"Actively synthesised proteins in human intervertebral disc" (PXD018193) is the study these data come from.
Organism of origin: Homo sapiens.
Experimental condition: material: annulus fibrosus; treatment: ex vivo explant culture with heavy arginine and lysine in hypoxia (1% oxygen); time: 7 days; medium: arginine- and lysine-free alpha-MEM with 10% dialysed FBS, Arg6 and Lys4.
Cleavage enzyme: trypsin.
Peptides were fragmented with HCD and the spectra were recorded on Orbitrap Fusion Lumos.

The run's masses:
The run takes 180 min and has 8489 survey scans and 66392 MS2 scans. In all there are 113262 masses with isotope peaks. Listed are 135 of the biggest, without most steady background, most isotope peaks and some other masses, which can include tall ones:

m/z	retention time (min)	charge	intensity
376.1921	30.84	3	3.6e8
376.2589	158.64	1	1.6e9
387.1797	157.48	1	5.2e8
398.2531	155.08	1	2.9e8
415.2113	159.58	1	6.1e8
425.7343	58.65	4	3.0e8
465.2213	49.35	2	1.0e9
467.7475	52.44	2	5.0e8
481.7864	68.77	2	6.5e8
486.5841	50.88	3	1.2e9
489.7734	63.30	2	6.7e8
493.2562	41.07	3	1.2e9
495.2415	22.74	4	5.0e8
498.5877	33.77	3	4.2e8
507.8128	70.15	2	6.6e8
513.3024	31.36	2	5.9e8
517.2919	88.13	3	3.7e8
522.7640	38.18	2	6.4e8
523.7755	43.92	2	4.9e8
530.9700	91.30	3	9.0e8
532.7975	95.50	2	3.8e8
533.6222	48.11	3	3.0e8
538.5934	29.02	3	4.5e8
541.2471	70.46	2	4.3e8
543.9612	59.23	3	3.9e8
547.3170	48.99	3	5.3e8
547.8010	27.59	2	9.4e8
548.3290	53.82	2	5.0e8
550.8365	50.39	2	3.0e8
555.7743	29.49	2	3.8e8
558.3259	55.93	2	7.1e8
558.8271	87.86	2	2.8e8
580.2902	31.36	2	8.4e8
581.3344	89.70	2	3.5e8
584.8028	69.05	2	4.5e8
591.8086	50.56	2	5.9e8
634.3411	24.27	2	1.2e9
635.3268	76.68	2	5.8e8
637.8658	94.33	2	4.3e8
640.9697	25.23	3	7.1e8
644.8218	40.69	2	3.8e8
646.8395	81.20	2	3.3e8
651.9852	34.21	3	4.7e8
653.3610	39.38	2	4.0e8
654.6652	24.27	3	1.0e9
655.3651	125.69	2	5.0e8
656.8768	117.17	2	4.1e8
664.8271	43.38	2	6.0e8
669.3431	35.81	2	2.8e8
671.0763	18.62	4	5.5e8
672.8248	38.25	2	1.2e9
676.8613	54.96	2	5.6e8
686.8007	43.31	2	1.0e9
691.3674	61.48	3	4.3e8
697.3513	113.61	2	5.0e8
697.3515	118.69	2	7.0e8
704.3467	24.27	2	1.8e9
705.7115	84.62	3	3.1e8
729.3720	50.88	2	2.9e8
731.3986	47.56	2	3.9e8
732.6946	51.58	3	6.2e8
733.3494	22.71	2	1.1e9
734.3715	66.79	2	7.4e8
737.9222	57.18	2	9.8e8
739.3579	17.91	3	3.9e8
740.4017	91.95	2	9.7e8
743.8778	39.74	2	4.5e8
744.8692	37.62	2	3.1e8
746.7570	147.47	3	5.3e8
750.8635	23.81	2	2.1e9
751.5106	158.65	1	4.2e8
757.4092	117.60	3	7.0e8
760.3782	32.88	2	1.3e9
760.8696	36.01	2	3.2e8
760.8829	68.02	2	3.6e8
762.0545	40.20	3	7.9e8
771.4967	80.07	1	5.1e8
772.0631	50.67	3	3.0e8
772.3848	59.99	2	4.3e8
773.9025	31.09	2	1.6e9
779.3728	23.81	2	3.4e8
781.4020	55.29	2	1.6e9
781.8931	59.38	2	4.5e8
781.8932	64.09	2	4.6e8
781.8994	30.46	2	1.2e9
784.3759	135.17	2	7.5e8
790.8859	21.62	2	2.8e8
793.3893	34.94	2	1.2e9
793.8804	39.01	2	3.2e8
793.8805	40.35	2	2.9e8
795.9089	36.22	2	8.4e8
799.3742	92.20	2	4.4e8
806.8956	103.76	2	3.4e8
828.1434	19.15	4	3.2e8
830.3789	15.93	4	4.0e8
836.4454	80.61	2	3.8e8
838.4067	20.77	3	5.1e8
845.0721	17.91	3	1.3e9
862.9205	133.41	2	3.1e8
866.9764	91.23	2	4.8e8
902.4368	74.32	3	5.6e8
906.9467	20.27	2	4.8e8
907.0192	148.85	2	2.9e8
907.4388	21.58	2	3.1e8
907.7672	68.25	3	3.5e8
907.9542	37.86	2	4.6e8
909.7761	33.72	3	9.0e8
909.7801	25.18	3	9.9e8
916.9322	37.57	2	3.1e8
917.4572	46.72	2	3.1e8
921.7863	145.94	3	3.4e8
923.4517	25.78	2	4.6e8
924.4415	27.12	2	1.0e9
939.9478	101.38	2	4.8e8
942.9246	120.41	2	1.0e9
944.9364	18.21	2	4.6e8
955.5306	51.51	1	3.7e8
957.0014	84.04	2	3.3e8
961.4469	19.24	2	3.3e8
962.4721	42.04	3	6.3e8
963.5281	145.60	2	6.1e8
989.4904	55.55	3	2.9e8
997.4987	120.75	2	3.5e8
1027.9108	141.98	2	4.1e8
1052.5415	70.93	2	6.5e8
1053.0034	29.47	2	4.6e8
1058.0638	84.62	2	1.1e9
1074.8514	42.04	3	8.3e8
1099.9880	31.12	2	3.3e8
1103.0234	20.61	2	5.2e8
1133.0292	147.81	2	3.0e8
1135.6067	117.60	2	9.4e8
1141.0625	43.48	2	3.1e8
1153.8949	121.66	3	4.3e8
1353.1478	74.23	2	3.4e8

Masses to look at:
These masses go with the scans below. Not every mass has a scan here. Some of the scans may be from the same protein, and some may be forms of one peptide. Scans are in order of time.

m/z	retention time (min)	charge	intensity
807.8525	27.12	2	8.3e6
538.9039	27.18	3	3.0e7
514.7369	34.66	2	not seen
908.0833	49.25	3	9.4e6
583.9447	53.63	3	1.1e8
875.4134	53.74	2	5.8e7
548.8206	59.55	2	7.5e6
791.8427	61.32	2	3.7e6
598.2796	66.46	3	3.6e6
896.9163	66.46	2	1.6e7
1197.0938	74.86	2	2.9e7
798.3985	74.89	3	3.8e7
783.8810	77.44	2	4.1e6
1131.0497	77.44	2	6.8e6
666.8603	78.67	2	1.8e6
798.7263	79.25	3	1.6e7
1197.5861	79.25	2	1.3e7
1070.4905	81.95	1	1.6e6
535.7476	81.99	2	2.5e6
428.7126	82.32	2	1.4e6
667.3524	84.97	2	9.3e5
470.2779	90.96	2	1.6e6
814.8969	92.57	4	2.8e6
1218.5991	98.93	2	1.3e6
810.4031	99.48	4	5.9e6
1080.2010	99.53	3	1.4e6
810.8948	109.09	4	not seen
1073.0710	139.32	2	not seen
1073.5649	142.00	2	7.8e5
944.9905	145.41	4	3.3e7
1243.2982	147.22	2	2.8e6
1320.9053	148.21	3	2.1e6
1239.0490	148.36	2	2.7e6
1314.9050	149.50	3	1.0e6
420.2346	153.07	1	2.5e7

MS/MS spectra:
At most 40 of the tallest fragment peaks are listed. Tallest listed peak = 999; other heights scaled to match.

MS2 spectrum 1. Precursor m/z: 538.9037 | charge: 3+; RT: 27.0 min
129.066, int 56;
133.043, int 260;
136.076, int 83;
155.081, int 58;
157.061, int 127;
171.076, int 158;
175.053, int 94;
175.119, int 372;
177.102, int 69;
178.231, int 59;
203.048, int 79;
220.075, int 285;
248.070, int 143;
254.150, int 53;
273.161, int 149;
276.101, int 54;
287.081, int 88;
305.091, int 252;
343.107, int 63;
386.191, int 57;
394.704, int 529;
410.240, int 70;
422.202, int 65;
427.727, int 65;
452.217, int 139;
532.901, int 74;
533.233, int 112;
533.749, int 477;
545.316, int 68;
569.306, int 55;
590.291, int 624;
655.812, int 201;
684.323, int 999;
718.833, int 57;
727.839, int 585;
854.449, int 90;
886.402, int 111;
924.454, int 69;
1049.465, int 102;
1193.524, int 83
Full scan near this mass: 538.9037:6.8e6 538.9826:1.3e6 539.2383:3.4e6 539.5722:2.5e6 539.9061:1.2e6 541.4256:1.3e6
Top hit: C(cam)SGMLYDQDRVDR 0.99
From: Cartilage intermediate layer protein 1 (CILP, O75339)
Identified fragments: 133.043 [a1] | 136.076 [Y immonium] | 175.119 [y1] | 220.075 [a2] | 248.070 [b2] | 273.161 [y4^2+] | 276.101 [int SGM] | 287.081 [b3-18] | 305.091 [b3] | 386.191 [y6-17^2+] | 394.704 [y6^2+] | 452.217 [y7^2+] | 532.901 [precursor-18^3+] | 533.233 [precursor-17^3+] | 533.749 [y8^2+] | 545.316 [y4] | 590.291 [y9^2+] | 655.812 [y10^2+] | 684.323 [y11^2+] | 718.833 [y12-18^2+] | 727.839 [y12^2+] | 886.402 [y7-17] | 1049.465 [y8-17]

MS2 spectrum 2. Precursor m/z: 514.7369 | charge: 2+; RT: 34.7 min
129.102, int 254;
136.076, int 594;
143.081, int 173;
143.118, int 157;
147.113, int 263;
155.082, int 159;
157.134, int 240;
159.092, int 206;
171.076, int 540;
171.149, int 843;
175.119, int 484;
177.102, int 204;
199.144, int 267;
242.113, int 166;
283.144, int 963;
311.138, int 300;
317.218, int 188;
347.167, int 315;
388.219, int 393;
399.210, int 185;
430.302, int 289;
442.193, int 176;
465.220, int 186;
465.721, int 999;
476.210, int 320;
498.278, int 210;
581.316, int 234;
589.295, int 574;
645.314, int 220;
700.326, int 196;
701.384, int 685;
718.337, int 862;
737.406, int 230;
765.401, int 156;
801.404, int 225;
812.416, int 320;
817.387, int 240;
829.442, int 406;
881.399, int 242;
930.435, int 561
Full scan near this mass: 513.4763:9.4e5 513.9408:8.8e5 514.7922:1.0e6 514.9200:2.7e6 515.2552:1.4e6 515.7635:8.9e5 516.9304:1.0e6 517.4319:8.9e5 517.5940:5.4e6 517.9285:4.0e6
Top hit: FYQ(deam)IEGDR 0.99
From: Cartilage intermediate layer protein 1 (CILP, O75339)
Identified fragments: 136.076 [Y immonium] | 175.119 [y1] | 283.144 [a2] | 311.138 [b2] | 347.167 [y3] | 476.210 [y4] | 589.295 [y5] | 700.326 [y6-18] | 718.337 [y6] | 881.399 [y7]

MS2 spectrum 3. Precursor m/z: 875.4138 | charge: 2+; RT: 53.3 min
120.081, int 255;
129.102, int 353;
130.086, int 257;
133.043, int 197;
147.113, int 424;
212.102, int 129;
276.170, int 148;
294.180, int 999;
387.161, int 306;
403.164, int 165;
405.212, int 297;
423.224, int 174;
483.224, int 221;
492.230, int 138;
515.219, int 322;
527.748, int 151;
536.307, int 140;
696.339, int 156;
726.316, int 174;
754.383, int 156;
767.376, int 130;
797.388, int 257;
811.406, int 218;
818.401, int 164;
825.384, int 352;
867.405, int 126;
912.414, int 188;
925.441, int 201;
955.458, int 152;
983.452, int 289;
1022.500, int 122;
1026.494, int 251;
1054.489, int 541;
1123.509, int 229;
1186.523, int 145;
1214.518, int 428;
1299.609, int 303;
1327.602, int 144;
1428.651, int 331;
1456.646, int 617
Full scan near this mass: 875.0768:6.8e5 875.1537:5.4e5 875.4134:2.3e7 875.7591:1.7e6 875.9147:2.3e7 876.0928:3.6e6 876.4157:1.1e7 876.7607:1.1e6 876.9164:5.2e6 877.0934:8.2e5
Top hit: DRDQPNVSAAC(cam)LEFK 0.99
From: Cartilage intermediate layer protein 1 (CILP, O75339)
Identified fragments: 120.081 [F immonium] | 129.102 [y1-18] | 130.086 [y1-17] | 133.043 [C(cam) immonium] | 147.113 [y1] | 212.102 [int PN] | 276.170 [y2-18] | 294.180 [y2] | 387.161 [b3] | 403.164 [int C(cam)LE] | 405.212 [y3-18] | 423.224 [y3] | 483.224 [b9-18^2+] | 492.230 [b9^2+] | 515.219 [b4] | 527.748 [b10^2+] | 536.307 [y4] | 696.339 [y5] | 726.316 [b6] | 767.376 [y6] | 797.388 [a7] | 825.384 [b7] | 912.414 [b8] | 925.441 [y8] | 955.458 [a9] | 983.452 [b9] | 1026.494 [a10] | 1054.489 [b10] | 1186.523 [a11] | 1214.518 [b11] | 1299.609 [a12] | 1327.602 [b12] | 1428.651 [a13] | 1456.646 [b13]

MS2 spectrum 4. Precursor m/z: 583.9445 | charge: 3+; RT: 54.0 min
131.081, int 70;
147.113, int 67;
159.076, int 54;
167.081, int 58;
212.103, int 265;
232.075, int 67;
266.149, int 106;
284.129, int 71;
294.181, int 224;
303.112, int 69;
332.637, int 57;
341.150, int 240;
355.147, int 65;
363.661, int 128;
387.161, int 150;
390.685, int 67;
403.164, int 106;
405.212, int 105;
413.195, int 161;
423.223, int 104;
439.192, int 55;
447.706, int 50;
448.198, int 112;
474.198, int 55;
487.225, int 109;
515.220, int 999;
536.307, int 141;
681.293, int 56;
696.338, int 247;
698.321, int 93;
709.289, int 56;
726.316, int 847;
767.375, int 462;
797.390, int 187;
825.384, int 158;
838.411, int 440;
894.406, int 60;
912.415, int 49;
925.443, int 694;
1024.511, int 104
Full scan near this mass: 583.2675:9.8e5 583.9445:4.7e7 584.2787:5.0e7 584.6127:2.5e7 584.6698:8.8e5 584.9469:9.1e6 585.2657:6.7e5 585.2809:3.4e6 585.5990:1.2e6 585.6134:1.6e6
The same neutral mass as scan 3, in a different charge state. Shared peaks include that scan's b8, y1, y2, y3, y4, y5, y6 and y8.
Top hit: DRDQPNVSAAC(cam)LEFK 0.99
From: Cartilage intermediate layer protein 1 (CILP, O75339)
Identified fragments: 131.081 [int SA-28] | 147.113 [y1] | 159.076 [int SA] | 212.103 [int PN] | 232.075 [int AC(cam)] | 294.181 [y2] | 303.112 [int AAC(cam)] | 355.147 [b6-17^2+] | 363.661 [b6^2+] | 387.161 [b3] | 403.164 [int C(cam)LE] | 405.212 [y3-18] | 413.195 [b7^2+] | 423.223 [y3] | 447.706 [b8-18^2+] | 448.198 [b8-17^2+] | 474.198 [int AC(cam)LE] | 487.225 [a4] | 515.220 [b4] | 536.307 [y4] | 696.338 [y5] | 698.321 [a6] | 709.289 [b6-17] | 726.316 [b6] | 767.375 [y6] | 797.390 [a7] | 825.384 [b7] | 838.411 [y7] | 894.406 [b8-18] | 912.415 [b8] | 925.443 [y8] | 1024.511 [y9]

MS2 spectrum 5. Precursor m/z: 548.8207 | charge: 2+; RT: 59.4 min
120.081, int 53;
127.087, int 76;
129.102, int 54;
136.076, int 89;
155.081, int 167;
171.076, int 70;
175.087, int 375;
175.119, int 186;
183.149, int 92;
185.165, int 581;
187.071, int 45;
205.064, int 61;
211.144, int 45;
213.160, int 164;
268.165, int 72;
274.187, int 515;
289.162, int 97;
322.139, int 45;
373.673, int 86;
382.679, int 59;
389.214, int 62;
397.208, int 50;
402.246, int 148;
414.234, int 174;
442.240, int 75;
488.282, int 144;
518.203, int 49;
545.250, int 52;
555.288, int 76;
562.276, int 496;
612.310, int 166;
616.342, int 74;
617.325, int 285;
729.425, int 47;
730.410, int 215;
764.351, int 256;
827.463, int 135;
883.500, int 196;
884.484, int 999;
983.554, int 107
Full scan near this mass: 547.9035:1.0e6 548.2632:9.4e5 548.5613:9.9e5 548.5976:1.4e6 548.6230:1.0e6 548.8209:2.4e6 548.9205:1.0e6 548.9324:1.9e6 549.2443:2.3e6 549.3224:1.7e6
Top hit: IVGPLEVN(deam)VR 0.99
From: Cartilage intermediate layer protein 1 (CILP, O75339)
Identified fragments: 127.087 [int GP-28] | 155.081 [int GP] | 175.119 [y1] | 183.149 [int PL-28] | 185.165 [a2] | 211.144 [int PL] | 213.160 [b2] | 268.165 [int GPL] | 274.187 [y2] | 389.214 [y3] | 397.208 [int GPLE] | 414.234 [y7^2+] | 488.282 [y4] | 617.325 [y5] | 730.410 [y6] | 827.463 [y7] | 884.484 [y8] | 983.554 [y9]

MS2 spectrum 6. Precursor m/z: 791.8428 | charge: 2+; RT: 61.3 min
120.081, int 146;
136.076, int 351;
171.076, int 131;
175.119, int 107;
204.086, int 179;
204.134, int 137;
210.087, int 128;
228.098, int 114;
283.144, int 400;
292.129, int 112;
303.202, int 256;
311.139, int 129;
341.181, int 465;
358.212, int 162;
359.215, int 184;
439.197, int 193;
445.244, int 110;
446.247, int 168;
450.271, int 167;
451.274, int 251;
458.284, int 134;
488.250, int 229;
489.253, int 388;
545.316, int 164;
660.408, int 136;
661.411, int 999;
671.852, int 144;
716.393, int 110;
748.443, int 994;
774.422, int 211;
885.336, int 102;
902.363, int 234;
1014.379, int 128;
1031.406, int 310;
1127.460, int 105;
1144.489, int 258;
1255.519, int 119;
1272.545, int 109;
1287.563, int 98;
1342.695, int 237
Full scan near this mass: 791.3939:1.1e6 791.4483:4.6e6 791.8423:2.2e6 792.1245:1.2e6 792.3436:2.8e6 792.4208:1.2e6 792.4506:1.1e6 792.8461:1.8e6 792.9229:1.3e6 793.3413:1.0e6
Top hit: FYQIEGDRYDYN 0.90
From: Cartilage intermediate layer protein 1 (CILP, O75339)
Identified fragments: 120.081 [F immonium] | 136.076 [Y immonium] | 283.144 [a2] | 311.139 [b2] | 439.197 [b3] | 885.336 [y7-17] | 902.363 [y7] | 1014.379 [y8-17] | 1031.406 [y8] | 1127.460 [y9-17] | 1144.489 [y9] | 1255.519 [y10-17] | 1272.545 [y10] | 1287.563 [b10]

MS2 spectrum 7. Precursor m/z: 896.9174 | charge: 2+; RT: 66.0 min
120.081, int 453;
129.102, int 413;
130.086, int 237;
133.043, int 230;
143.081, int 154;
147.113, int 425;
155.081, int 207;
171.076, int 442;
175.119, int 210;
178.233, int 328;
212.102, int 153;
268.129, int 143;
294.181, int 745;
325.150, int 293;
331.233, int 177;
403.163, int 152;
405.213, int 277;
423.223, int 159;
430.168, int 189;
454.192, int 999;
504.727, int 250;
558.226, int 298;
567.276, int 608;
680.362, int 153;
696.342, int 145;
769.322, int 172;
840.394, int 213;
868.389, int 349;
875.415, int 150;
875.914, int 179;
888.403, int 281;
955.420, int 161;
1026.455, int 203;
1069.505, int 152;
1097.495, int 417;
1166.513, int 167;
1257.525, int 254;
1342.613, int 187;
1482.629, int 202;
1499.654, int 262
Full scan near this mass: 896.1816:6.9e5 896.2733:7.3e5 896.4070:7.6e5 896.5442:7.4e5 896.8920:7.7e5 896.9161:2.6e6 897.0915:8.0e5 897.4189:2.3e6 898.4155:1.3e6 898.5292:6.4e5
Top hit: (carb)-DRDQPNVSAAC(cam)LEFK 0.50
From: Cartilage intermediate layer protein 1 (CILP, O75339), if the peptide is right
Identified fragments: 120.081 [F immonium] | 129.102 [y1-18] | 130.086 [y1-17] | 133.043 [C(cam) immonium] | 143.081 [int AA] | 147.113 [y1] | 212.102 [int PN] | 294.181 [y2] | 403.163 [int C(cam)LE] | 405.213 [y3-18] | 423.223 [y3] | 430.168 [b3] | 504.727 [b9-18^2+] | 558.226 [b4] | 696.342 [y5] | 769.322 [b6] | 840.394 [a7] | 868.389 [b7] | 888.403 [precursor-17^2+] | 955.420 [b8] | 1026.455 [b9] | 1069.505 [a10] | 1097.495 [b10] | 1257.525 [b11] | 1482.629 [b13-17] | 1499.654 [b13]

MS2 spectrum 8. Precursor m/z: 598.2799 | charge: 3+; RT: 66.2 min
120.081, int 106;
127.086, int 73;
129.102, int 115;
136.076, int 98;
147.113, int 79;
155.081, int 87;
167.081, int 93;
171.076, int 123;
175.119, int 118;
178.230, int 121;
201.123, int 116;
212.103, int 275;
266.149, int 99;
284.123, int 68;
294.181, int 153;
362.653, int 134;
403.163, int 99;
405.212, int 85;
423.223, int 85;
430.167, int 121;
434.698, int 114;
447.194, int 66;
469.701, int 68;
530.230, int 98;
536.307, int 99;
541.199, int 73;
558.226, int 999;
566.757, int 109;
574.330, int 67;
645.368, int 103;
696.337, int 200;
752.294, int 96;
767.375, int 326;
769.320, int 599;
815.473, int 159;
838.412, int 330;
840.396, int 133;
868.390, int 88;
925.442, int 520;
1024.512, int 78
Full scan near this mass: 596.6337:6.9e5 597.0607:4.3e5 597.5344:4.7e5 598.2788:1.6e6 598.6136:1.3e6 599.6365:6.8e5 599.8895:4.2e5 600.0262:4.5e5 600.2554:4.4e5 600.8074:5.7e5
Against scan 3, the neutral mass is about 43.00 Da heavier. Shared peaks include scan 3's y1, y2, y3, y4, y5, y6 and y8. Moved by the same mass: that scan's b3 to 430.167, b4 to 558.226, b6 to 769.320, b7 to 868.390.
Top hit: (carb)-DRDQPNVSAAC(cam)LEFK 0.90
From: Cartilage intermediate layer protein 1 (CILP, O75339)
Identified fragments: 120.081 [F immonium] | 129.102 [y1-18] | 147.113 [y1] | 212.103 [int PN] | 294.181 [y2] | 403.163 [int C(cam)LE] | 405.212 [y3-18] | 423.223 [y3] | 430.167 [b3] | 434.698 [b7^2+] | 469.701 [b8-17^2+] | 530.230 [a4] | 536.307 [y4] | 541.199 [b4-17] | 558.226 [b4] | 696.337 [y5] | 752.294 [b6-17] | 767.375 [y6] | 769.320 [b6] | 838.412 [y7] | 840.396 [a7] | 868.390 [b7] | 925.442 [y8] | 1024.512 [y9]

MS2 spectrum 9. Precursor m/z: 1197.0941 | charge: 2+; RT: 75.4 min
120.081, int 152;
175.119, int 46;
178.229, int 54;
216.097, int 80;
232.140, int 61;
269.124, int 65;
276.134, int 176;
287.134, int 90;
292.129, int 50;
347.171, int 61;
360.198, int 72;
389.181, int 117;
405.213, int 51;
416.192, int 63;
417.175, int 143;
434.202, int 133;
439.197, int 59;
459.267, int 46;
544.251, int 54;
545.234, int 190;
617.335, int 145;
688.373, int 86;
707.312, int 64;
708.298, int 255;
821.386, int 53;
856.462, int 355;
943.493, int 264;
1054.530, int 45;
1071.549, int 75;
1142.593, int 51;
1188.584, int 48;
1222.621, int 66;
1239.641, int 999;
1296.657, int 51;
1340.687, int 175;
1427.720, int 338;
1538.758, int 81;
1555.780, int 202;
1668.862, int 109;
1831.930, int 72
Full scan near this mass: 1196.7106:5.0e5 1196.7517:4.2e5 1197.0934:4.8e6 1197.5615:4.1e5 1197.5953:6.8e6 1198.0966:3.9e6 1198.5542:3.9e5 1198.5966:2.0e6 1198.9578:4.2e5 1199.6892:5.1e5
Top hit: QSAFQYLQSTPAQSPAAGTVQGR 0.99
From: Cartilage intermediate layer protein 1 (CILP, O75339)
Identified fragments: 120.081 [F immonium] | 175.119 [y1] | 216.097 [b2] | 232.140 [y2] | 269.124 [b3-18] | 276.134 [int FQ] | 287.134 [b3] | 292.129 [int QY] | 347.171 [int AFQ] | 360.198 [y3] | 405.213 [int QYL] | 416.192 [b4-18] | 417.175 [b4-17] | 434.202 [b4] | 439.197 [int FQY] | 459.267 [y4] | 544.251 [b5-18] | 545.234 [b5-17] | 617.335 [y6] | 688.373 [y7] | 707.312 [b6-18] | 708.298 [b6-17] | 821.386 [b7-17] | 856.462 [y9] | 943.493 [y10] | 1054.530 [y11-17] | 1071.549 [y11] | 1142.593 [y12] | 1188.584 [precursor-17^2+] | 1222.621 [y13-17] | 1239.641 [y13] | 1340.687 [y14] | 1427.720 [y15] | 1538.758 [y16-17] | 1555.780 [y16] | 1668.862 [y17] | 1831.930 [y18]

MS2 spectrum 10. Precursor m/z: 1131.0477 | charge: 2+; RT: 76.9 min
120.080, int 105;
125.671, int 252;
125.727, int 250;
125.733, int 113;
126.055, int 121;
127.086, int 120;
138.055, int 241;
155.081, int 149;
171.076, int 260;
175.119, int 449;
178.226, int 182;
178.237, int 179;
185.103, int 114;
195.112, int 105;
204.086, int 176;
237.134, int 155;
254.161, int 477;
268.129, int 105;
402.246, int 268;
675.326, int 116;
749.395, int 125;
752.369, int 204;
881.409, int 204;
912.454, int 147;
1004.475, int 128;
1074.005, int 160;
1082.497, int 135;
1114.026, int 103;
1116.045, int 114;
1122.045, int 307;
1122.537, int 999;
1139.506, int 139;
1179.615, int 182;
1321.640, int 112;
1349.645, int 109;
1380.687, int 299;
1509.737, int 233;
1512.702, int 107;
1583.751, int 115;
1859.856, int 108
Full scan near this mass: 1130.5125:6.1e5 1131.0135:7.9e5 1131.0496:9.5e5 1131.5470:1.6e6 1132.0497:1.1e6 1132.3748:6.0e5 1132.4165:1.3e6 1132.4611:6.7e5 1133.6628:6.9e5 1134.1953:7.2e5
Top hit: PRPNSAEESNGPIYAFENLR 0.99
From: Cartilage intermediate layer protein 1 (CILP, O75339)
Identified fragments: 120.080 [F immonium] | 127.086 [int GP-28] | 155.081 [int GP] | 175.119 [y1] | 237.134 [b2-17] | 254.161 [b2] | 402.246 [y3] | 675.326 [b13^2+] | 749.395 [y6] | 752.369 [b7] | 881.409 [b8] | 912.454 [y7] | 1004.475 [y18^2+] | 1074.005 [y19-17^2+] | 1122.045 [precursor-18^2+] | 1122.537 [precursor-17^2+] | 1139.506 [b11] | 1179.615 [y10] | 1321.640 [a13] | 1349.645 [b13] | 1380.687 [y12] | 1509.737 [y13] | 1512.702 [b14] | 1583.751 [b15] | 1859.856 [b17]

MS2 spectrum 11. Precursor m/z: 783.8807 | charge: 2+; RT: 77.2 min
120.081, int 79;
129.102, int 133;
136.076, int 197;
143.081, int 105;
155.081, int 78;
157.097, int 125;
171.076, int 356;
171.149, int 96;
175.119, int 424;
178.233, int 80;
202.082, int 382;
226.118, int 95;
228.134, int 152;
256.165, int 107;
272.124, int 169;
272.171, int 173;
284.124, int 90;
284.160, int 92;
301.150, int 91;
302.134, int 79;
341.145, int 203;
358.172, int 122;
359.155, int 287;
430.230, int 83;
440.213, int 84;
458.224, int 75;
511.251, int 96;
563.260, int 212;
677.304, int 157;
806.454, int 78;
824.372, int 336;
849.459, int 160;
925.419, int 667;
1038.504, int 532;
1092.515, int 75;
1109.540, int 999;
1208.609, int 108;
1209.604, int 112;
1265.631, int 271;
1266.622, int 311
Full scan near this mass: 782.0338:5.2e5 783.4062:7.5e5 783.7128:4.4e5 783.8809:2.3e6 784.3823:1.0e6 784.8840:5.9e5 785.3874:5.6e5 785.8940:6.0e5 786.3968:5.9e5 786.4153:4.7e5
Top hit: SN(deam)VGVALTFNC(cam)VER 0.50
From: Cartilage intermediate layer protein 1 (CILP, O75339), if the peptide is right
Identified fragments: 120.081 [F immonium] | 129.102 [int VG-28] | 157.097 [int VG] | 175.119 [y1] | 228.134 [int GVA] | 256.165 [int VGV] | 272.124 [int N(deam)VG] | 284.124 [b3-18] | 302.134 [b3] | 341.145 [b4-18] | 359.155 [b4] | 430.230 [a5] | 440.213 [b5-18] | 458.224 [b5] | 511.251 [b6-18] | 563.260 [y4] | 677.304 [y5] | 824.372 [y6] | 925.419 [y7] | 1038.504 [y8] | 1092.515 [y9-17] | 1109.540 [y9] | 1208.609 [y10] | 1209.604 [y10 isotope] | 1265.631 [y11]

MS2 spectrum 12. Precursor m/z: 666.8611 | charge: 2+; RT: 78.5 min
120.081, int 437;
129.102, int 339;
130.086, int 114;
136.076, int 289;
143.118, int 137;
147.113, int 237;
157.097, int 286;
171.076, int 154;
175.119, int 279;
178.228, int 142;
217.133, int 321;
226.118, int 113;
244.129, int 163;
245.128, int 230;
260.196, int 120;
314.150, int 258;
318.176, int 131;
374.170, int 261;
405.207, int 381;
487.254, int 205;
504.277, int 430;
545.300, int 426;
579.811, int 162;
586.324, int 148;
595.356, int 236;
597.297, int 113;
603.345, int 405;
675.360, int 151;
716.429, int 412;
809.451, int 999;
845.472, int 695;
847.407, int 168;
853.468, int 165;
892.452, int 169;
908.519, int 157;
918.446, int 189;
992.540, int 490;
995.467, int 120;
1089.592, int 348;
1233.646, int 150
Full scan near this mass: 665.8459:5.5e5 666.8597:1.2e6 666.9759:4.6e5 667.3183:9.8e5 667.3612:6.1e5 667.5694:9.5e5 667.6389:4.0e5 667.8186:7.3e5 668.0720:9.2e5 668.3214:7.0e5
Top hit: VGSPFELVVSGNK 0.99
From: CD109 antigen (CD109, Q6YHK3)
Identified fragments: 120.081 [F immonium] | 129.102 [a2] | 130.086 [y1-17] | 147.113 [y1] | 157.097 [b2] | 217.133 [int PF-28] | 226.118 [b3-18] | 244.129 [b3] | 245.128 [int PF] | 318.176 [y3] | 374.170 [int PFE] | 405.207 [y4] | 487.254 [y5-17] | 504.277 [y5] | 545.300 [y10^2+] | 579.811 [y11-18^2+] | 586.324 [y6-17] | 603.345 [y6] | 716.429 [y7] | 845.472 [y8] | 992.540 [y9] | 1089.592 [y10] | 1233.646 [y12]

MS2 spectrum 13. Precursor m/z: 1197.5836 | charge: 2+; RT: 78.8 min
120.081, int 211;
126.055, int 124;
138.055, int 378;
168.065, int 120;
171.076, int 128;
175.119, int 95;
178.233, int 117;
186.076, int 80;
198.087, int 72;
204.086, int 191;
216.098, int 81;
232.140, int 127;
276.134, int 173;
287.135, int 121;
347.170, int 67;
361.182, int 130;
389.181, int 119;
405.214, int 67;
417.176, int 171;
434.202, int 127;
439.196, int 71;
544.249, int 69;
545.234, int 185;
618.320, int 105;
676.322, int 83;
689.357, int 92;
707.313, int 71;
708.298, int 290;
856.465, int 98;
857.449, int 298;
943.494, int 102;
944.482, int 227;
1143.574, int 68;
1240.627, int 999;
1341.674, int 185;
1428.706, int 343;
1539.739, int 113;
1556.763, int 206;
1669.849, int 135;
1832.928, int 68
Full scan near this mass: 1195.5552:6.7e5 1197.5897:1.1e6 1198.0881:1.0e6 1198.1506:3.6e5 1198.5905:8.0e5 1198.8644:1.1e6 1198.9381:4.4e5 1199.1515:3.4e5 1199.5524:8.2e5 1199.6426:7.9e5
Compared with scan 9, the neutral mass is about 0.98 Da heavier. The peaks in common include scan 9's b2, b3, b4, y1 and y2. Shifted by that mass: that scan's y3 to 361.182, y6 to 618.320, y7 to 689.357, y9 to 857.449, y10 to 944.482.
Top hit: QSAFQYLQSTPAQSPAAGTVQ(deam)GR 0.99
From: Cartilage intermediate layer protein 1 (CILP, O75339)
Identified fragments: 120.081 [F immonium] | 175.119 [y1] | 198.087 [b2-18] | 216.098 [b2] | 232.140 [y2] | 276.134 [int FQ] | 287.135 [b3] | 347.170 [int AFQ] | 361.182 [y3] | 405.214 [int QYL] | 417.176 [b4-17] | 434.202 [b4] | 439.196 [int FQY] | 544.249 [b5-18] | 545.234 [b5-17] | 618.320 [y6] | 689.357 [y7] | 707.313 [b6-18] | 708.298 [b6-17] | 857.449 [y9] | 944.482 [y10] | 1143.574 [y12] | 1240.627 [y13] | 1341.674 [y14] | 1428.706 [y15] | 1539.739 [y16-17] | 1556.763 [y16] | 1669.849 [y17]

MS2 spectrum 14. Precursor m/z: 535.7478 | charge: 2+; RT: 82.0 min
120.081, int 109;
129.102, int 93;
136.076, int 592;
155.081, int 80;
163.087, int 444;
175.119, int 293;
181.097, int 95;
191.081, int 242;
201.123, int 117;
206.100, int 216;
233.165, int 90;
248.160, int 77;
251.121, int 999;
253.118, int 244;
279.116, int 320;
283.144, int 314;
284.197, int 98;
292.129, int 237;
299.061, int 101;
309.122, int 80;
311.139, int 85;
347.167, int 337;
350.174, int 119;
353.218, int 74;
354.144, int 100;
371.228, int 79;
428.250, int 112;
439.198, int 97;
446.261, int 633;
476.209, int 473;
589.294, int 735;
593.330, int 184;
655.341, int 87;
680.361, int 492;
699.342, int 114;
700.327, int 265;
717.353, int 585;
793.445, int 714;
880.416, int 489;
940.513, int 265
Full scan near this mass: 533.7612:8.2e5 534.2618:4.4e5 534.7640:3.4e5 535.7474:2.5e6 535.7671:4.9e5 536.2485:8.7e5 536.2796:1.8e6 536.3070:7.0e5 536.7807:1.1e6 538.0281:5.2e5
Relative to scan 2, this peptide measures about 42.02 Da heavier. Shared peaks include scan 2's y1, y3, y4 and y5.
Top hit: (carb)-FYQIEGDR 0.85
From: Cartilage intermediate layer protein 1 (CILP, O75339)
Identified fragments: 120.081 [F immonium] | 136.076 [Y immonium] | 163.087 [a1] | 175.119 [y1] | 191.081 [b1] | 292.129 [int YQ] | 347.167 [y3] | 350.174 [y6-18^2+] | 354.144 [b2] | 476.209 [y4] | 589.294 [y5] | 699.342 [y6-18] | 700.327 [y6-17] | 717.353 [y6] | 880.416 [y7]

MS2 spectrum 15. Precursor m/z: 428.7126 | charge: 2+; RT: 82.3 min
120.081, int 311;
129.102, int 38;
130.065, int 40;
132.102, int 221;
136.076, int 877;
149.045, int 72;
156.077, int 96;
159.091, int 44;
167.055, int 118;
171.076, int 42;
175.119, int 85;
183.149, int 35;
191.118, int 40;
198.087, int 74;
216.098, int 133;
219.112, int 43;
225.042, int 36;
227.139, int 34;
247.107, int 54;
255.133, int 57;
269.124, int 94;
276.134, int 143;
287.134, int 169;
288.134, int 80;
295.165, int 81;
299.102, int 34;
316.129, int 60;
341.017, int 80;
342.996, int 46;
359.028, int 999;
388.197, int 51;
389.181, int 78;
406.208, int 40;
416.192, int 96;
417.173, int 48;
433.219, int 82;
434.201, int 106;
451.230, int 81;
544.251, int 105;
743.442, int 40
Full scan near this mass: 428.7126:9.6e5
Compared with scan 9, this peptide measures about 1536.76 Da lighter. The peaks in common include scan 9's b2, b3 and b4. Shifted by that mass: scan 9's y17 to 132.102 (y1 here), y18 to 295.165 (y2 here).
Top hit: QSAFQYL 0.98
From: Cartilage intermediate layer protein 1 (CILP, O75339)
Identified fragments: 120.081 [F immonium] | 132.102 [y1] | 136.076 [Y immonium] | 191.118 [int AF-28] | 198.087 [b2-18] | 216.098 [b2] | 219.112 [int AF] | 269.124 [b3-18] | 276.134 [int FQ] | 287.134 [b3] | 295.165 [y2] | 406.208 [a4] | 416.192 [b4-18] | 417.173 [b4-17] | 434.201 [b4] | 544.251 [b5-18]

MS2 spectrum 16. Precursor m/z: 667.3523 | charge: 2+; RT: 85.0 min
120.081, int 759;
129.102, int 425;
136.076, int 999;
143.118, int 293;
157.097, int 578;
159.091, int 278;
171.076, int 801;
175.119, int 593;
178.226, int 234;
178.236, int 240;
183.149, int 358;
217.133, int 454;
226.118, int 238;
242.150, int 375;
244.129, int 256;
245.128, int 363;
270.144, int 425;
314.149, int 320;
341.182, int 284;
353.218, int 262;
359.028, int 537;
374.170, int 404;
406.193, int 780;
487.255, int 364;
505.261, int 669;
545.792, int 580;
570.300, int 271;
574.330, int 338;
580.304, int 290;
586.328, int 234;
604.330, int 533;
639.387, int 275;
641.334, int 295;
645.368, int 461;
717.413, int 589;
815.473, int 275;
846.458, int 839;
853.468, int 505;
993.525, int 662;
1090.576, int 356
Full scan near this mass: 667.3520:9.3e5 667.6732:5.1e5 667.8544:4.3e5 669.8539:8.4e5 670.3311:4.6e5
Compared with scan 12, this peptide measures about 0.98 Da heavier. The peaks in common include that scan's b2 and b3. Shifted by that mass: that scan's y4 to 406.193, y5 to 505.261, y6 to 604.330, y7 to 717.413, y8 to 846.458.
Top hit: VGSPFELVVSGN(deam)K 0.95
From: CD109 antigen (CD109, Q6YHK3)
Identified fragments: 120.081 [F immonium] | 129.102 [a2] | 157.097 [b2] | 217.133 [int PF-28] | 226.118 [b3-18] | 244.129 [b3] | 245.128 [int PF] | 341.182 [b4] | 374.170 [int PFE] | 406.193 [y4] | 487.255 [y5-18] | 505.261 [y5] | 545.792 [y10^2+] | 580.304 [y11-18^2+] | 604.330 [y6] | 717.413 [y7] | 846.458 [y8] | 993.525 [y9] | 1090.576 [y10]

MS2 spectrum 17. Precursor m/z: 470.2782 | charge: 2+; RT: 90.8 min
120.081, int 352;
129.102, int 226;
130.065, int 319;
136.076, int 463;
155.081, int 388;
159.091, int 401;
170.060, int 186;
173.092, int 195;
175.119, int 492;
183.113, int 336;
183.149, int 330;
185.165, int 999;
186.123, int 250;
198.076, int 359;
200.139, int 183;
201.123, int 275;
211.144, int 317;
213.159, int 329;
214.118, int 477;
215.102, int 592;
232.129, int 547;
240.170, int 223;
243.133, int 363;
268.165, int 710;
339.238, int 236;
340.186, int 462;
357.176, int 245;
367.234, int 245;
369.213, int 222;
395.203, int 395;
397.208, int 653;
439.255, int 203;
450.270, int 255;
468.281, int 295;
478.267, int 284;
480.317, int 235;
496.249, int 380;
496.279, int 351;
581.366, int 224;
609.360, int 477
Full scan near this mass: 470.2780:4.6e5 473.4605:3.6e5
Top hit: IVGPLEVNV 0.99
From: Cartilage intermediate layer protein 1 (CILP, O75339)
Identified fragments: 185.165 [a2] | 213.159 [b2] | 214.118 [y2-18] | 215.102 [y2-17] | 232.129 [y2] | 268.165 [int GPL] | 339.238 [a4] | 340.186 [int PLE] | 367.234 [b4] | 397.208 [int GPLE] | 439.255 [int PLEV] | 480.317 [b5] | 581.366 [a6] | 609.360 [b6]

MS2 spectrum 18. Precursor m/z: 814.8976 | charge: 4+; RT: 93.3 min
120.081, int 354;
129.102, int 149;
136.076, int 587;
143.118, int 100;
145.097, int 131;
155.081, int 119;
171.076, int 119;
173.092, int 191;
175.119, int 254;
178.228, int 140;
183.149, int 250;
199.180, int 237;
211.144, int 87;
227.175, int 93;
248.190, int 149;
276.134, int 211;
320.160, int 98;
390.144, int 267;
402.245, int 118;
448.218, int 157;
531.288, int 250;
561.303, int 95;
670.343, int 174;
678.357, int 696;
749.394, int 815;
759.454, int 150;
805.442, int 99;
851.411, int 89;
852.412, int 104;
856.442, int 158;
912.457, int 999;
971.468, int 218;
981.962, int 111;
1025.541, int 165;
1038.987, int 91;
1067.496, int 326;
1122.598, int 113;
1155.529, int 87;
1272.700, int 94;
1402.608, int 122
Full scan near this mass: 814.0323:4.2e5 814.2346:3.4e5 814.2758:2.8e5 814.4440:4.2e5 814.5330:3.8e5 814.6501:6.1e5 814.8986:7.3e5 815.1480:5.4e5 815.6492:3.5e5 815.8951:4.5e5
Top hit: TAFQISM(ox)AKPRPN(deam)SAEESNGPIYAFENLR isolated at M+1 0.60; or TAFQISM(ox)AKPRPNSAEESN(deam)GPIYAFENLR isolated at M+1 0.30
From: Cartilage intermediate layer protein 1 (CILP, O75339)
Identified fragments (top candidate): 120.081 [F immonium] | 136.076 [Y immonium] | 145.097 [a2] | 155.081 [b2-18] | 173.092 [b2] | 175.119 [y1] | 183.149 [int PI-28] | 211.144 [int PI] | 276.134 [int FQ] | 320.160 [b3] | 402.245 [y3] | 448.218 [b4] | 531.288 [y4] | 561.303 [b5] | 678.357 [y5] | 749.394 [y6] | 912.457 [y7] | 981.962 [b18^2+] | 1025.541 [y8] | 1038.987 [b19^2+] | 1067.496 [b20^2+] | 1122.598 [y9]

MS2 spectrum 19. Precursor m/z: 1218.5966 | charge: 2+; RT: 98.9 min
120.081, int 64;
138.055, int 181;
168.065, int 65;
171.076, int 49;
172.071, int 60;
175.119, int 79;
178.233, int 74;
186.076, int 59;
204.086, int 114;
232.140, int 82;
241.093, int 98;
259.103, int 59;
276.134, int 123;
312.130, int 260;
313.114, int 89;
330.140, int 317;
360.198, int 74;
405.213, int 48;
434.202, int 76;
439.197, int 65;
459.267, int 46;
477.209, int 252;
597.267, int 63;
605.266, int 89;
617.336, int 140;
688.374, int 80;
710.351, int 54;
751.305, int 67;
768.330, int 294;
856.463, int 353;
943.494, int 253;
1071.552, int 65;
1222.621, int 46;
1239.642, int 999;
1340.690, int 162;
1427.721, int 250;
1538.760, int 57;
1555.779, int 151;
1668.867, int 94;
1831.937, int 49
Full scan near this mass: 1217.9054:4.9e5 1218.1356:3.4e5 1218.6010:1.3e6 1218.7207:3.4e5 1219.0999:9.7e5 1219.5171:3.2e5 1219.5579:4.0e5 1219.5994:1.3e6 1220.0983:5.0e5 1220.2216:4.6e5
Against scan 9, this peptide measures about 43.01 Da heavier. Shared peaks include scan 9's y10, y11, y13, y14, y15, y16, y17 and y18. Moved by the same mass: scan 9's b2 to 259.103, b3 to 330.140, b4 to 477.209.
Top hit: (carb)-QSAFQYLQSTPAQSPAAGTVQGR 0.90
From: Cartilage intermediate layer protein 1 (CILP, O75339)
Identified fragments: 120.081 [F immonium] | 172.071 [b1] | 175.119 [y1] | 232.140 [y2] | 241.093 [b2-18] | 259.103 [b2] | 276.134 [int FQ] | 312.130 [b3-18] | 313.114 [b3-17] | 330.140 [b3] | 360.198 [y3] | 405.213 [int QYL] | 434.202 [int SAFQ] | 439.197 [int FQY] | 459.267 [y4] | 477.209 [b4] | 605.266 [b5] | 617.336 [y6] | 688.374 [y7] | 751.305 [b6-17] | 768.330 [b6] | 856.463 [y9] | 943.494 [y10] | 1071.552 [y11] | 1222.621 [y13-17] | 1239.642 [y13] | 1340.690 [y14] | 1427.721 [y15] | 1538.760 [y16-17] | 1555.779 [y16] | 1668.867 [y17] | 1831.937 [y18]

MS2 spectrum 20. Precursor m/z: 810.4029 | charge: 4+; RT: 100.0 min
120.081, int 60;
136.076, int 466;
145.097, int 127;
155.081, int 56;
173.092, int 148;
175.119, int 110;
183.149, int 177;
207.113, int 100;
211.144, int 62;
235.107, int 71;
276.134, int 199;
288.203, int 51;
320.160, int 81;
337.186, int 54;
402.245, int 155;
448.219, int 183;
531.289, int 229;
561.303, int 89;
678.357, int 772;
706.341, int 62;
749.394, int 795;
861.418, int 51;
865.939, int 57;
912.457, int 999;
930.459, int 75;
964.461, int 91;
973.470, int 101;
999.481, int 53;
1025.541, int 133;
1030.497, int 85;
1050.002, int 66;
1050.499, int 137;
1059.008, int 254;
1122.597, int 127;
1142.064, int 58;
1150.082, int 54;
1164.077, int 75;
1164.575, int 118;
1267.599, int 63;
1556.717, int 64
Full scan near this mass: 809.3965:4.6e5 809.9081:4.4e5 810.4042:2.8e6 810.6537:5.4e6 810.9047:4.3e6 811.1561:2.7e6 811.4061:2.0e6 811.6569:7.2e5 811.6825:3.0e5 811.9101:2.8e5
Against scan 10, this peptide measures about 977.50 Da heavier. Recurring here: that scan's y1, y3, y6 and y7. Shifted by that mass, divided by the ion's charge: that scan's b13^2+ to 1164.077 (b22^2+ here).
Top hit: TAFQISMAKPRPNSAEESNGPIYAFENLR 0.99
From: Cartilage intermediate layer protein 1 (CILP, O75339)
Identified fragments: 120.081 [F immonium] | 136.076 [Y immonium] | 145.097 [a2] | 155.081 [b2-18] | 173.092 [b2] | 175.119 [y1] | 183.149 [int PI-28] | 207.113 [int YA-28] | 211.144 [int PI] | 235.107 [int YA] | 276.134 [int FQ] | 288.203 [y2] | 320.160 [b3] | 402.245 [y3] | 448.219 [b4] | 531.289 [y4] | 561.303 [b5] | 678.357 [y5] | 706.341 [b20^3+] | 749.394 [y6] | 912.457 [y7] | 964.461 [b18-18^2+] | 973.470 [b18^2+] | 1025.541 [y8] | 1030.497 [b19^2+] | 1050.002 [b20-18^2+] | 1050.499 [b20-17^2+] | 1059.008 [b20^2+] | 1122.597 [y9] | 1164.077 [b22^2+] | 1164.575 [b22^2+ isotope]

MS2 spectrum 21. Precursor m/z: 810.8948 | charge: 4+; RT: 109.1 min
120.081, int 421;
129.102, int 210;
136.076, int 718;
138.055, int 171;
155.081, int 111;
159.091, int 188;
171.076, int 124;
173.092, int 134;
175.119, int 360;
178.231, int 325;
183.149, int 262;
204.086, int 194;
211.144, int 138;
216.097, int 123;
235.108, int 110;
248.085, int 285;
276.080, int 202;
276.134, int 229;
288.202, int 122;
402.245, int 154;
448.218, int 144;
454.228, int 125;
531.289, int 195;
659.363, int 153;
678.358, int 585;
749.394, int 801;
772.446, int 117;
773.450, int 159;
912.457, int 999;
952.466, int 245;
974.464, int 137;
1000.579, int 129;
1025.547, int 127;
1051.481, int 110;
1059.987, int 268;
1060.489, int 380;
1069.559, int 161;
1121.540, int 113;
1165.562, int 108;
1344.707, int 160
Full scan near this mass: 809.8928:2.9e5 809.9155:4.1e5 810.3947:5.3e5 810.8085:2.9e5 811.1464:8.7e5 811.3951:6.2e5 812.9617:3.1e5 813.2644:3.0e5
Relative to scan 20, the neutral mass is about 1.97 Da heavier. The peaks in common include that scan's y1, y2, y3, y4, y5, y6, y7 and y8. Moved by the same mass, divided by the ion's charge: that scan's b20^2+ to 1059.987.
Top hit: TAFQISMAKPRPN(deam)SAEESN(deam)GPIYAFENLR 0.70
From: Cartilage intermediate layer protein 1 (CILP, O75339), if the peptide is right
Identified fragments: 120.081 [F immonium] | 136.076 [Y immonium] | 155.081 [b2-18] | 173.092 [b2] | 175.119 [y1] | 183.149 [int PI-28] | 211.144 [int PI] | 235.108 [int YA] | 276.134 [int FQ] | 288.202 [y2] | 402.245 [y3] | 448.218 [b4] | 531.289 [y4] | 678.358 [y5] | 749.394 [y6] | 912.457 [y7] | 1025.547 [y8] | 1051.481 [b20-17^2+] | 1059.987 [b20^2+] | 1060.489 [b20^2+ isotope]

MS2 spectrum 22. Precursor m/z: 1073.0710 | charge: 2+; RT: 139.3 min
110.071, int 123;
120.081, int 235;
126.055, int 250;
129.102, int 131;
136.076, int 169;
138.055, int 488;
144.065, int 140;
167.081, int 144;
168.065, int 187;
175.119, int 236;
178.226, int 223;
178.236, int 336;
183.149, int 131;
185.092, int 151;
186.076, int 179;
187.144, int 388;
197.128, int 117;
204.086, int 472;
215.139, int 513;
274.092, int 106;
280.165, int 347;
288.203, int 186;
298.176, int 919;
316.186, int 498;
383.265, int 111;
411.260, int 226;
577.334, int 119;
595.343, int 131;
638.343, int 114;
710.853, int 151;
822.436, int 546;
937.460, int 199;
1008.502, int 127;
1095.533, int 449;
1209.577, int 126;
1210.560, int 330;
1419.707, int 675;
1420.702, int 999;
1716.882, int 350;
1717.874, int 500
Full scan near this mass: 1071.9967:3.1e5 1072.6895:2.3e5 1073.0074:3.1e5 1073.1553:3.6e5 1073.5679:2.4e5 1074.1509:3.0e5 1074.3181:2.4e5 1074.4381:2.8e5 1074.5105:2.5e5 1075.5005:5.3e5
Top hit: TLTLPSLPLNSADEIYELR 0.99
From: CD109 antigen (CD109, Q6YHK3)
Identified fragments: 136.076 [Y immonium] | 167.081 [int PS-18] | 175.119 [y1] | 185.092 [int PS] | 187.144 [a2] | 197.128 [b2-18] | 215.139 [b2] | 288.203 [y2] | 298.176 [b3-18] | 316.186 [b3] | 411.260 [b4-18] | 595.343 [b6-18] | 822.436 [y6] | 937.460 [y7] | 1008.502 [y8] | 1095.533 [y9] | 1209.577 [y10] | 1419.707 [y12] | 1420.702 [y12 isotope] | 1716.882 [y15] | 1717.874 [y15 isotope]

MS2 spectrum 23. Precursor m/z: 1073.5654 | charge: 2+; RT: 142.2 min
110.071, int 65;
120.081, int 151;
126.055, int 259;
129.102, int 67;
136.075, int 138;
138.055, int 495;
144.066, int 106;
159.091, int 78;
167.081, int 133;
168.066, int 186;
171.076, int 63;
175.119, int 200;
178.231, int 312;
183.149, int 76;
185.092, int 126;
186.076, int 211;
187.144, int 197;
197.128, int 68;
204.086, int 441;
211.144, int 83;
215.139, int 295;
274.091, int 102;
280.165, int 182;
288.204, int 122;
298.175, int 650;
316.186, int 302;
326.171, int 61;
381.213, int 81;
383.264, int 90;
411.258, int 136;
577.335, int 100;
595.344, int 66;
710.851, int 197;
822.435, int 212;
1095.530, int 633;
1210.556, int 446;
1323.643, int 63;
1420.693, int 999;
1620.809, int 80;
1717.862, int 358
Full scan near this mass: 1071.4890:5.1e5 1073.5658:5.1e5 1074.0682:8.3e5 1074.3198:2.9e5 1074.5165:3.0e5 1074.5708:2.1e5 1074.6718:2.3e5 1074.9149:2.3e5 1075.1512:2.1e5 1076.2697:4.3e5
Relative to scan 22, this peptide measures about 0.99 Da heavier. Shared peaks include that scan's b2, b3, y1, y2, y6 and y9. Moved by the same mass: scan 22's y10 to 1210.556, y12 to 1420.693, y15 to 1717.862.
Top hit: TLTLPSLPLN(deam)SADEIYELR 0.99
From: CD109 antigen (CD109, Q6YHK3)
Identified fragments: 136.075 [Y immonium] | 167.081 [int PS-18] | 175.119 [y1] | 183.149 [int LP-28] | 185.092 [int PS] | 187.144 [a2] | 197.128 [b2-18] | 211.144 [int LP] | 215.139 [b2] | 288.204 [y2] | 298.175 [b3-18] | 316.186 [b3] | 326.171 [int PLN(deam)] | 411.258 [b4-18] | 595.344 [b6-18] | 710.851 [y12^2+] | 822.435 [y6] | 1095.530 [y9] | 1210.556 [y10] | 1323.643 [y11] | 1420.693 [y12] | 1620.809 [y14] | 1717.862 [y15]

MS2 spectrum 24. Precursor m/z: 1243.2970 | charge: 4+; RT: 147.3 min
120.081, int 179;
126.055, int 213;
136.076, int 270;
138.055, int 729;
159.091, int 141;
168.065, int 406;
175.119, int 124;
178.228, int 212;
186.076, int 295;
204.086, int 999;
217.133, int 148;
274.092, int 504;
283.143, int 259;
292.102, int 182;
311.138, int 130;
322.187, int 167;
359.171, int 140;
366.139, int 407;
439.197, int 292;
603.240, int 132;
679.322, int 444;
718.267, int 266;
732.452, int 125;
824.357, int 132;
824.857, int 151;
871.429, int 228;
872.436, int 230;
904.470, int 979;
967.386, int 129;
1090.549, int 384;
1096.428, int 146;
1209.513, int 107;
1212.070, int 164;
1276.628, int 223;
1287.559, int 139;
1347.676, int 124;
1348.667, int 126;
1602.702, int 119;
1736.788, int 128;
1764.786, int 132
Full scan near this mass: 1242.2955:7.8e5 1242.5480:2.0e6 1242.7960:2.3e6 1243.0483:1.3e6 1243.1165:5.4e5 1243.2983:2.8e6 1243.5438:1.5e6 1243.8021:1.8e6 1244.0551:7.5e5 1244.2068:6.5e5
Top hit: FYQIEGDRYDYNTVPFNEDDPM(ox)SWTEDYLAWWPKPMEFR isolated at M+3 0.35; or FYQIEGDRYDYNTVP(ox)FNEDDPMSWTEDYLAWWPKPMEFR isolated at M+3 0.15; or FYQIEGDRYDYNTVPFNEDDP(ox)MSWTEDYLAWWPKPMEFR isolated at M+3 0.15; or FYQIEGDRYDYNTVPFN(deam)EDDPM(ox)SWTEDYLAWWPKPMEFR isolated at M+2 0.15
From: Cartilage intermediate layer protein 1 (CILP, O75339), if the peptide is right
Identified fragments (top candidate): 120.081 [F immonium] | 136.076 [Y immonium] | 159.091 [W immonium] | 175.119 [y1] | 283.143 [a2] | 311.138 [b2] | 322.187 [y2] | 359.171 [int PFN] | 439.197 [b3] | 603.240 [int PFNED] | 679.322 [y5] | 718.267 [int PFNEDD] | 824.357 [b13-18^2+] | 824.857 [b13-18^2+ isotope] | 904.470 [y7] | 1090.549 [y8] | 1276.628 [y9] | 1287.559 [b10] | 1347.676 [y10] | 1736.788 [a14] | 1764.786 [b14]

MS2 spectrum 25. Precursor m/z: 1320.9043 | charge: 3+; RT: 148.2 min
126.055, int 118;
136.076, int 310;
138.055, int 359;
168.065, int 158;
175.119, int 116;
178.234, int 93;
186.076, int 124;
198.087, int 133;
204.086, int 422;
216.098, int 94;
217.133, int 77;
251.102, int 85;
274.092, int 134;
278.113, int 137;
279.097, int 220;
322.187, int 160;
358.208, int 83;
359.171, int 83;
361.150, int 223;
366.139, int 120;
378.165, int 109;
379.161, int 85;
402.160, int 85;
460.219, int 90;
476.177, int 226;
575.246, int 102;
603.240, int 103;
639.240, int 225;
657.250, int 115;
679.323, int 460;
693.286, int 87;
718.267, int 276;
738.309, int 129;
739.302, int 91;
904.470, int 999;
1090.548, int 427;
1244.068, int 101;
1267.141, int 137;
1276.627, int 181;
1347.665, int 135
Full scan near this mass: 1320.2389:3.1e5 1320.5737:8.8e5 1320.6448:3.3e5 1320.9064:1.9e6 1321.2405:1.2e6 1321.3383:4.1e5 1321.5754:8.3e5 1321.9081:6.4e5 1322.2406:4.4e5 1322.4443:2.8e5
Top hit: YDYNTVPFNEDDPM(ox)SWTEDYLAWWPKPMEFR isolated at M+2 0.50; or YDYNTVP(ox)FNEDDPMSWTEDYLAWWPKPMEFR isolated at M+2 0.15; or YDYNTVPFNEDDP(ox)MSWTEDYLAWWPKPMEFR isolated at M+2 0.15; or YDYNTVPFNEDDPMSW(ox)TEDYLAWWPKPMEFR isolated at M+2 0.10
These differ only in where the modification sits.
From: Cartilage intermediate layer protein 1 (CILP, O75339)
Identified fragments (top candidate): 136.076 [Y immonium] | 175.119 [y1] | 198.087 [int NT-18] | 216.098 [int NT] | 251.102 [a2] | 278.113 [int YN] | 279.097 [b2] | 322.187 [y2] | 359.171 [int PFN] | 361.150 [int YNT-18] | 379.161 [int YNT] | 603.240 [int PFNED] | 639.240 [b5-18] | 657.250 [b5] | 679.323 [y5] | 718.267 [int PFNEDD] | 738.309 [b6-18] | 904.470 [y7] | 1090.548 [y8] | 1276.627 [y9] | 1347.665 [y10]

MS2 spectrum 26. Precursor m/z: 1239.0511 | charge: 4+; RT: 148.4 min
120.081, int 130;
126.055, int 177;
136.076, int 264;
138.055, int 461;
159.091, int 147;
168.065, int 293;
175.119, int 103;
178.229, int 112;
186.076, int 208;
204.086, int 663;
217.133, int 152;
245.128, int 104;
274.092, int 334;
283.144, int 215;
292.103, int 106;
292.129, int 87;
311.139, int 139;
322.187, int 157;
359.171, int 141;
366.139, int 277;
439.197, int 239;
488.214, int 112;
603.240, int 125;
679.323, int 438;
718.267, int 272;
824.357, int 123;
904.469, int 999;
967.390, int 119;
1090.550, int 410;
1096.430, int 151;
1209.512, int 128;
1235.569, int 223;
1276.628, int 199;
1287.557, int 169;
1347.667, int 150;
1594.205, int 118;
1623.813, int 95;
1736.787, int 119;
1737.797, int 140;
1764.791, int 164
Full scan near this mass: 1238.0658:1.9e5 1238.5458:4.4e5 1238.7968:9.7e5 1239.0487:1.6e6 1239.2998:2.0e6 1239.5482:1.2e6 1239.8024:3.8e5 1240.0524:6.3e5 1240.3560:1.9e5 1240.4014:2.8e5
Top hit: FYQIEGDRYDYNTVPFNEDDPMSWTEDYLAWWPKPMEFR isolated at M+2 0.90
From: Cartilage intermediate layer protein 1 (CILP, O75339)
Identified fragments: 120.081 [F immonium] | 136.076 [Y immonium] | 159.091 [W immonium] | 175.119 [y1] | 217.133 [int PF-28] | 245.128 [int PF] | 283.144 [a2] | 292.129 [int YQ] | 311.139 [b2] | 322.187 [y2] | 359.171 [int PFN] | 439.197 [b3] | 488.214 [int PFNE] | 603.240 [int PFNED] | 679.323 [y5] | 718.267 [int PFNEDD] | 824.357 [b13-18^2+] | 904.469 [y7] | 1090.550 [y8] | 1235.569 [y19^2+] | 1276.628 [y9] | 1287.557 [b10] | 1347.667 [y10] | 1594.205 [y25^2+] | 1623.813 [y12] | 1736.787 [a14] | 1737.797 [a14 isotope] | 1764.791 [b14]

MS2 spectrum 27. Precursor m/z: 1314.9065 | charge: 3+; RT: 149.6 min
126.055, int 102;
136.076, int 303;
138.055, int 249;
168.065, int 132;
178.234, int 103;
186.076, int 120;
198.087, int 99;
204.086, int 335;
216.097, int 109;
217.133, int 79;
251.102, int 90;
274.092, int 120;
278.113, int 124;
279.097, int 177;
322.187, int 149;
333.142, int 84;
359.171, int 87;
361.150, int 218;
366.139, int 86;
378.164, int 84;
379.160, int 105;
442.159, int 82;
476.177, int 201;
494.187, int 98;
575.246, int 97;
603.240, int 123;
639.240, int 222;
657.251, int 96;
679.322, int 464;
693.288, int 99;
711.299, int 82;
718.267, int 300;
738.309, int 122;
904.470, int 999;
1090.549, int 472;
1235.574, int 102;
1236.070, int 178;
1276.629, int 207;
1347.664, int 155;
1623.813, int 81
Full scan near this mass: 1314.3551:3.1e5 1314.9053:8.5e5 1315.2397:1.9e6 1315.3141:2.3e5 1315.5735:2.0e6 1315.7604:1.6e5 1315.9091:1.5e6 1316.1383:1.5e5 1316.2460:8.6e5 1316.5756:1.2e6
Top hit: YDYNTVPFNEDDPMSWTEDYLAWWPKPMEFR 0.90
From: Cartilage intermediate layer protein 1 (CILP, O75339)
Identified fragments: 136.076 [Y immonium] | 198.087 [int NT-18] | 216.097 [int NT] | 251.102 [a2] | 278.113 [int YN] | 279.097 [b2] | 322.187 [y2] | 359.171 [int PFN] | 361.150 [int YNT-18] | 379.160 [int YNT] | 442.159 [b3] | 494.187 [int DYNT] | 603.240 [int PFNED] | 639.240 [b5-18] | 657.251 [b5] | 679.322 [y5] | 718.267 [int PFNEDD] | 738.309 [b6-18] | 904.470 [y7] | 1090.549 [y8] | 1235.574 [y19^2+] | 1236.070 [y19^2+ isotope] | 1276.629 [y9] | 1347.664 [y10] | 1623.813 [y12]

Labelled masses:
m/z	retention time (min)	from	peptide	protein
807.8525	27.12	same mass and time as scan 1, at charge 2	C(cam)SGMLYDQDRVDR	CILP
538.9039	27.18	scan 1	C(cam)SGMLYDQDRVDR	CILP
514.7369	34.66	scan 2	FYQ(deam)IEGDR	CILP
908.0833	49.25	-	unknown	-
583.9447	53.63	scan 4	DRDQPNVSAAC(cam)LEFK	CILP
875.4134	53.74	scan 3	DRDQPNVSAAC(cam)LEFK	CILP
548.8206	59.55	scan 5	IVGPLEVN(deam)VR	CILP
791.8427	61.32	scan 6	FYQIEGDRYDYN	CILP
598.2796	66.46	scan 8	(carb)-DRDQPNVSAAC(cam)LEFK	CILP
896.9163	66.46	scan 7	(carb)-DRDQPNVSAAC(cam)LEFK (only a guess)	CILP, if the peptide is right
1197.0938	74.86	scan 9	QSAFQYLQSTPAQSPAAGTVQGR	CILP
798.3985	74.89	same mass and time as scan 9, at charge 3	QSAFQYLQSTPAQSPAAGTVQGR	CILP
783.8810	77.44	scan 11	SN(deam)VGVALTFNC(cam)VER (uncertain)	CILP, if the peptide is right
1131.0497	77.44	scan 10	PRPNSAEESNGPIYAFENLR	CILP
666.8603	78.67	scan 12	VGSPFELVVSGNK	CD109
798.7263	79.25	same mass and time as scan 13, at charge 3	QSAFQYLQSTPAQSPAAGTVQ(deam)GR	CILP
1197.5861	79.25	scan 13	QSAFQYLQSTPAQSPAAGTVQ(deam)GR	CILP
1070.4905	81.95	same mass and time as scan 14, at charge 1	(carb)-FYQIEGDR	CILP
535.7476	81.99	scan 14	(carb)-FYQIEGDR	CILP
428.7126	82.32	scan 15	QSAFQYL	CILP
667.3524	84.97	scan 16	VGSPFELVVSGN(deam)K	CD109
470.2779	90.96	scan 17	IVGPLEVNV	CILP
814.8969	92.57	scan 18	TAFQISM(ox)AKPRPN(deam)SAEESNGPIYAFENLR isolated at M+1 (uncertain)	CILP
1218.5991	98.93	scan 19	(carb)-QSAFQYLQSTPAQSPAAGTVQGR	CILP
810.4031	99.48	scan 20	TAFQISMAKPRPNSAEESNGPIYAFENLR	CILP
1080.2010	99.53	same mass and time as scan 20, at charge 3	TAFQISMAKPRPNSAEESNGPIYAFENLR	CILP
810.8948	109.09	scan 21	TAFQISMAKPRPN(deam)SAEESN(deam)GPIYAFENLR (uncertain)	CILP, if the peptide is right
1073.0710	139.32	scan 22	TLTLPSLPLNSADEIYELR	CD109
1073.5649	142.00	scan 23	TLTLPSLPLN(deam)SADEIYELR	CD109
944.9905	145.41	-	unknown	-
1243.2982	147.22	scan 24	FYQIEGDRYDYNTVPFNEDDPM(ox)SWTEDYLAWWPKPMEFR isolated at M+3 (only a guess)	CILP, if the peptide is right
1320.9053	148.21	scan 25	YDYNTVPFNEDDPM(ox)SWTEDYLAWWPKPMEFR isolated at M+2 (site uncertain)	CILP
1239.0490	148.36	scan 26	FYQIEGDRYDYNTVPFNEDDPMSWTEDYLAWWPKPMEFR isolated at M+2	CILP
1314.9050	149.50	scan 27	YDYNTVPFNEDDPMSWTEDYLAWWPKPMEFR	CILP
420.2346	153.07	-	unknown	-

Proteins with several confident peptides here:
- Scans 1, 2, 3, 4, 5, 6, 8, 9, 10, 13, 14, 15, 17, 18, 19, 20, 25, 26 and 27: 12 peptides of Cartilage intermediate layer protein 1 (CILP, O75339). These scans cover residues 872-900, 914-952, 960-969, 995-1022 and 1127-1149 of its 1184 residues. Scans 7, 11, 21 and 24 may belong here too.
- Scans 12, 16, 22 and 23: 2 peptides of CD109 antigen (CD109, Q6YHK3). These scans cover residues 87-105 and 479-491 of its 1445 residues.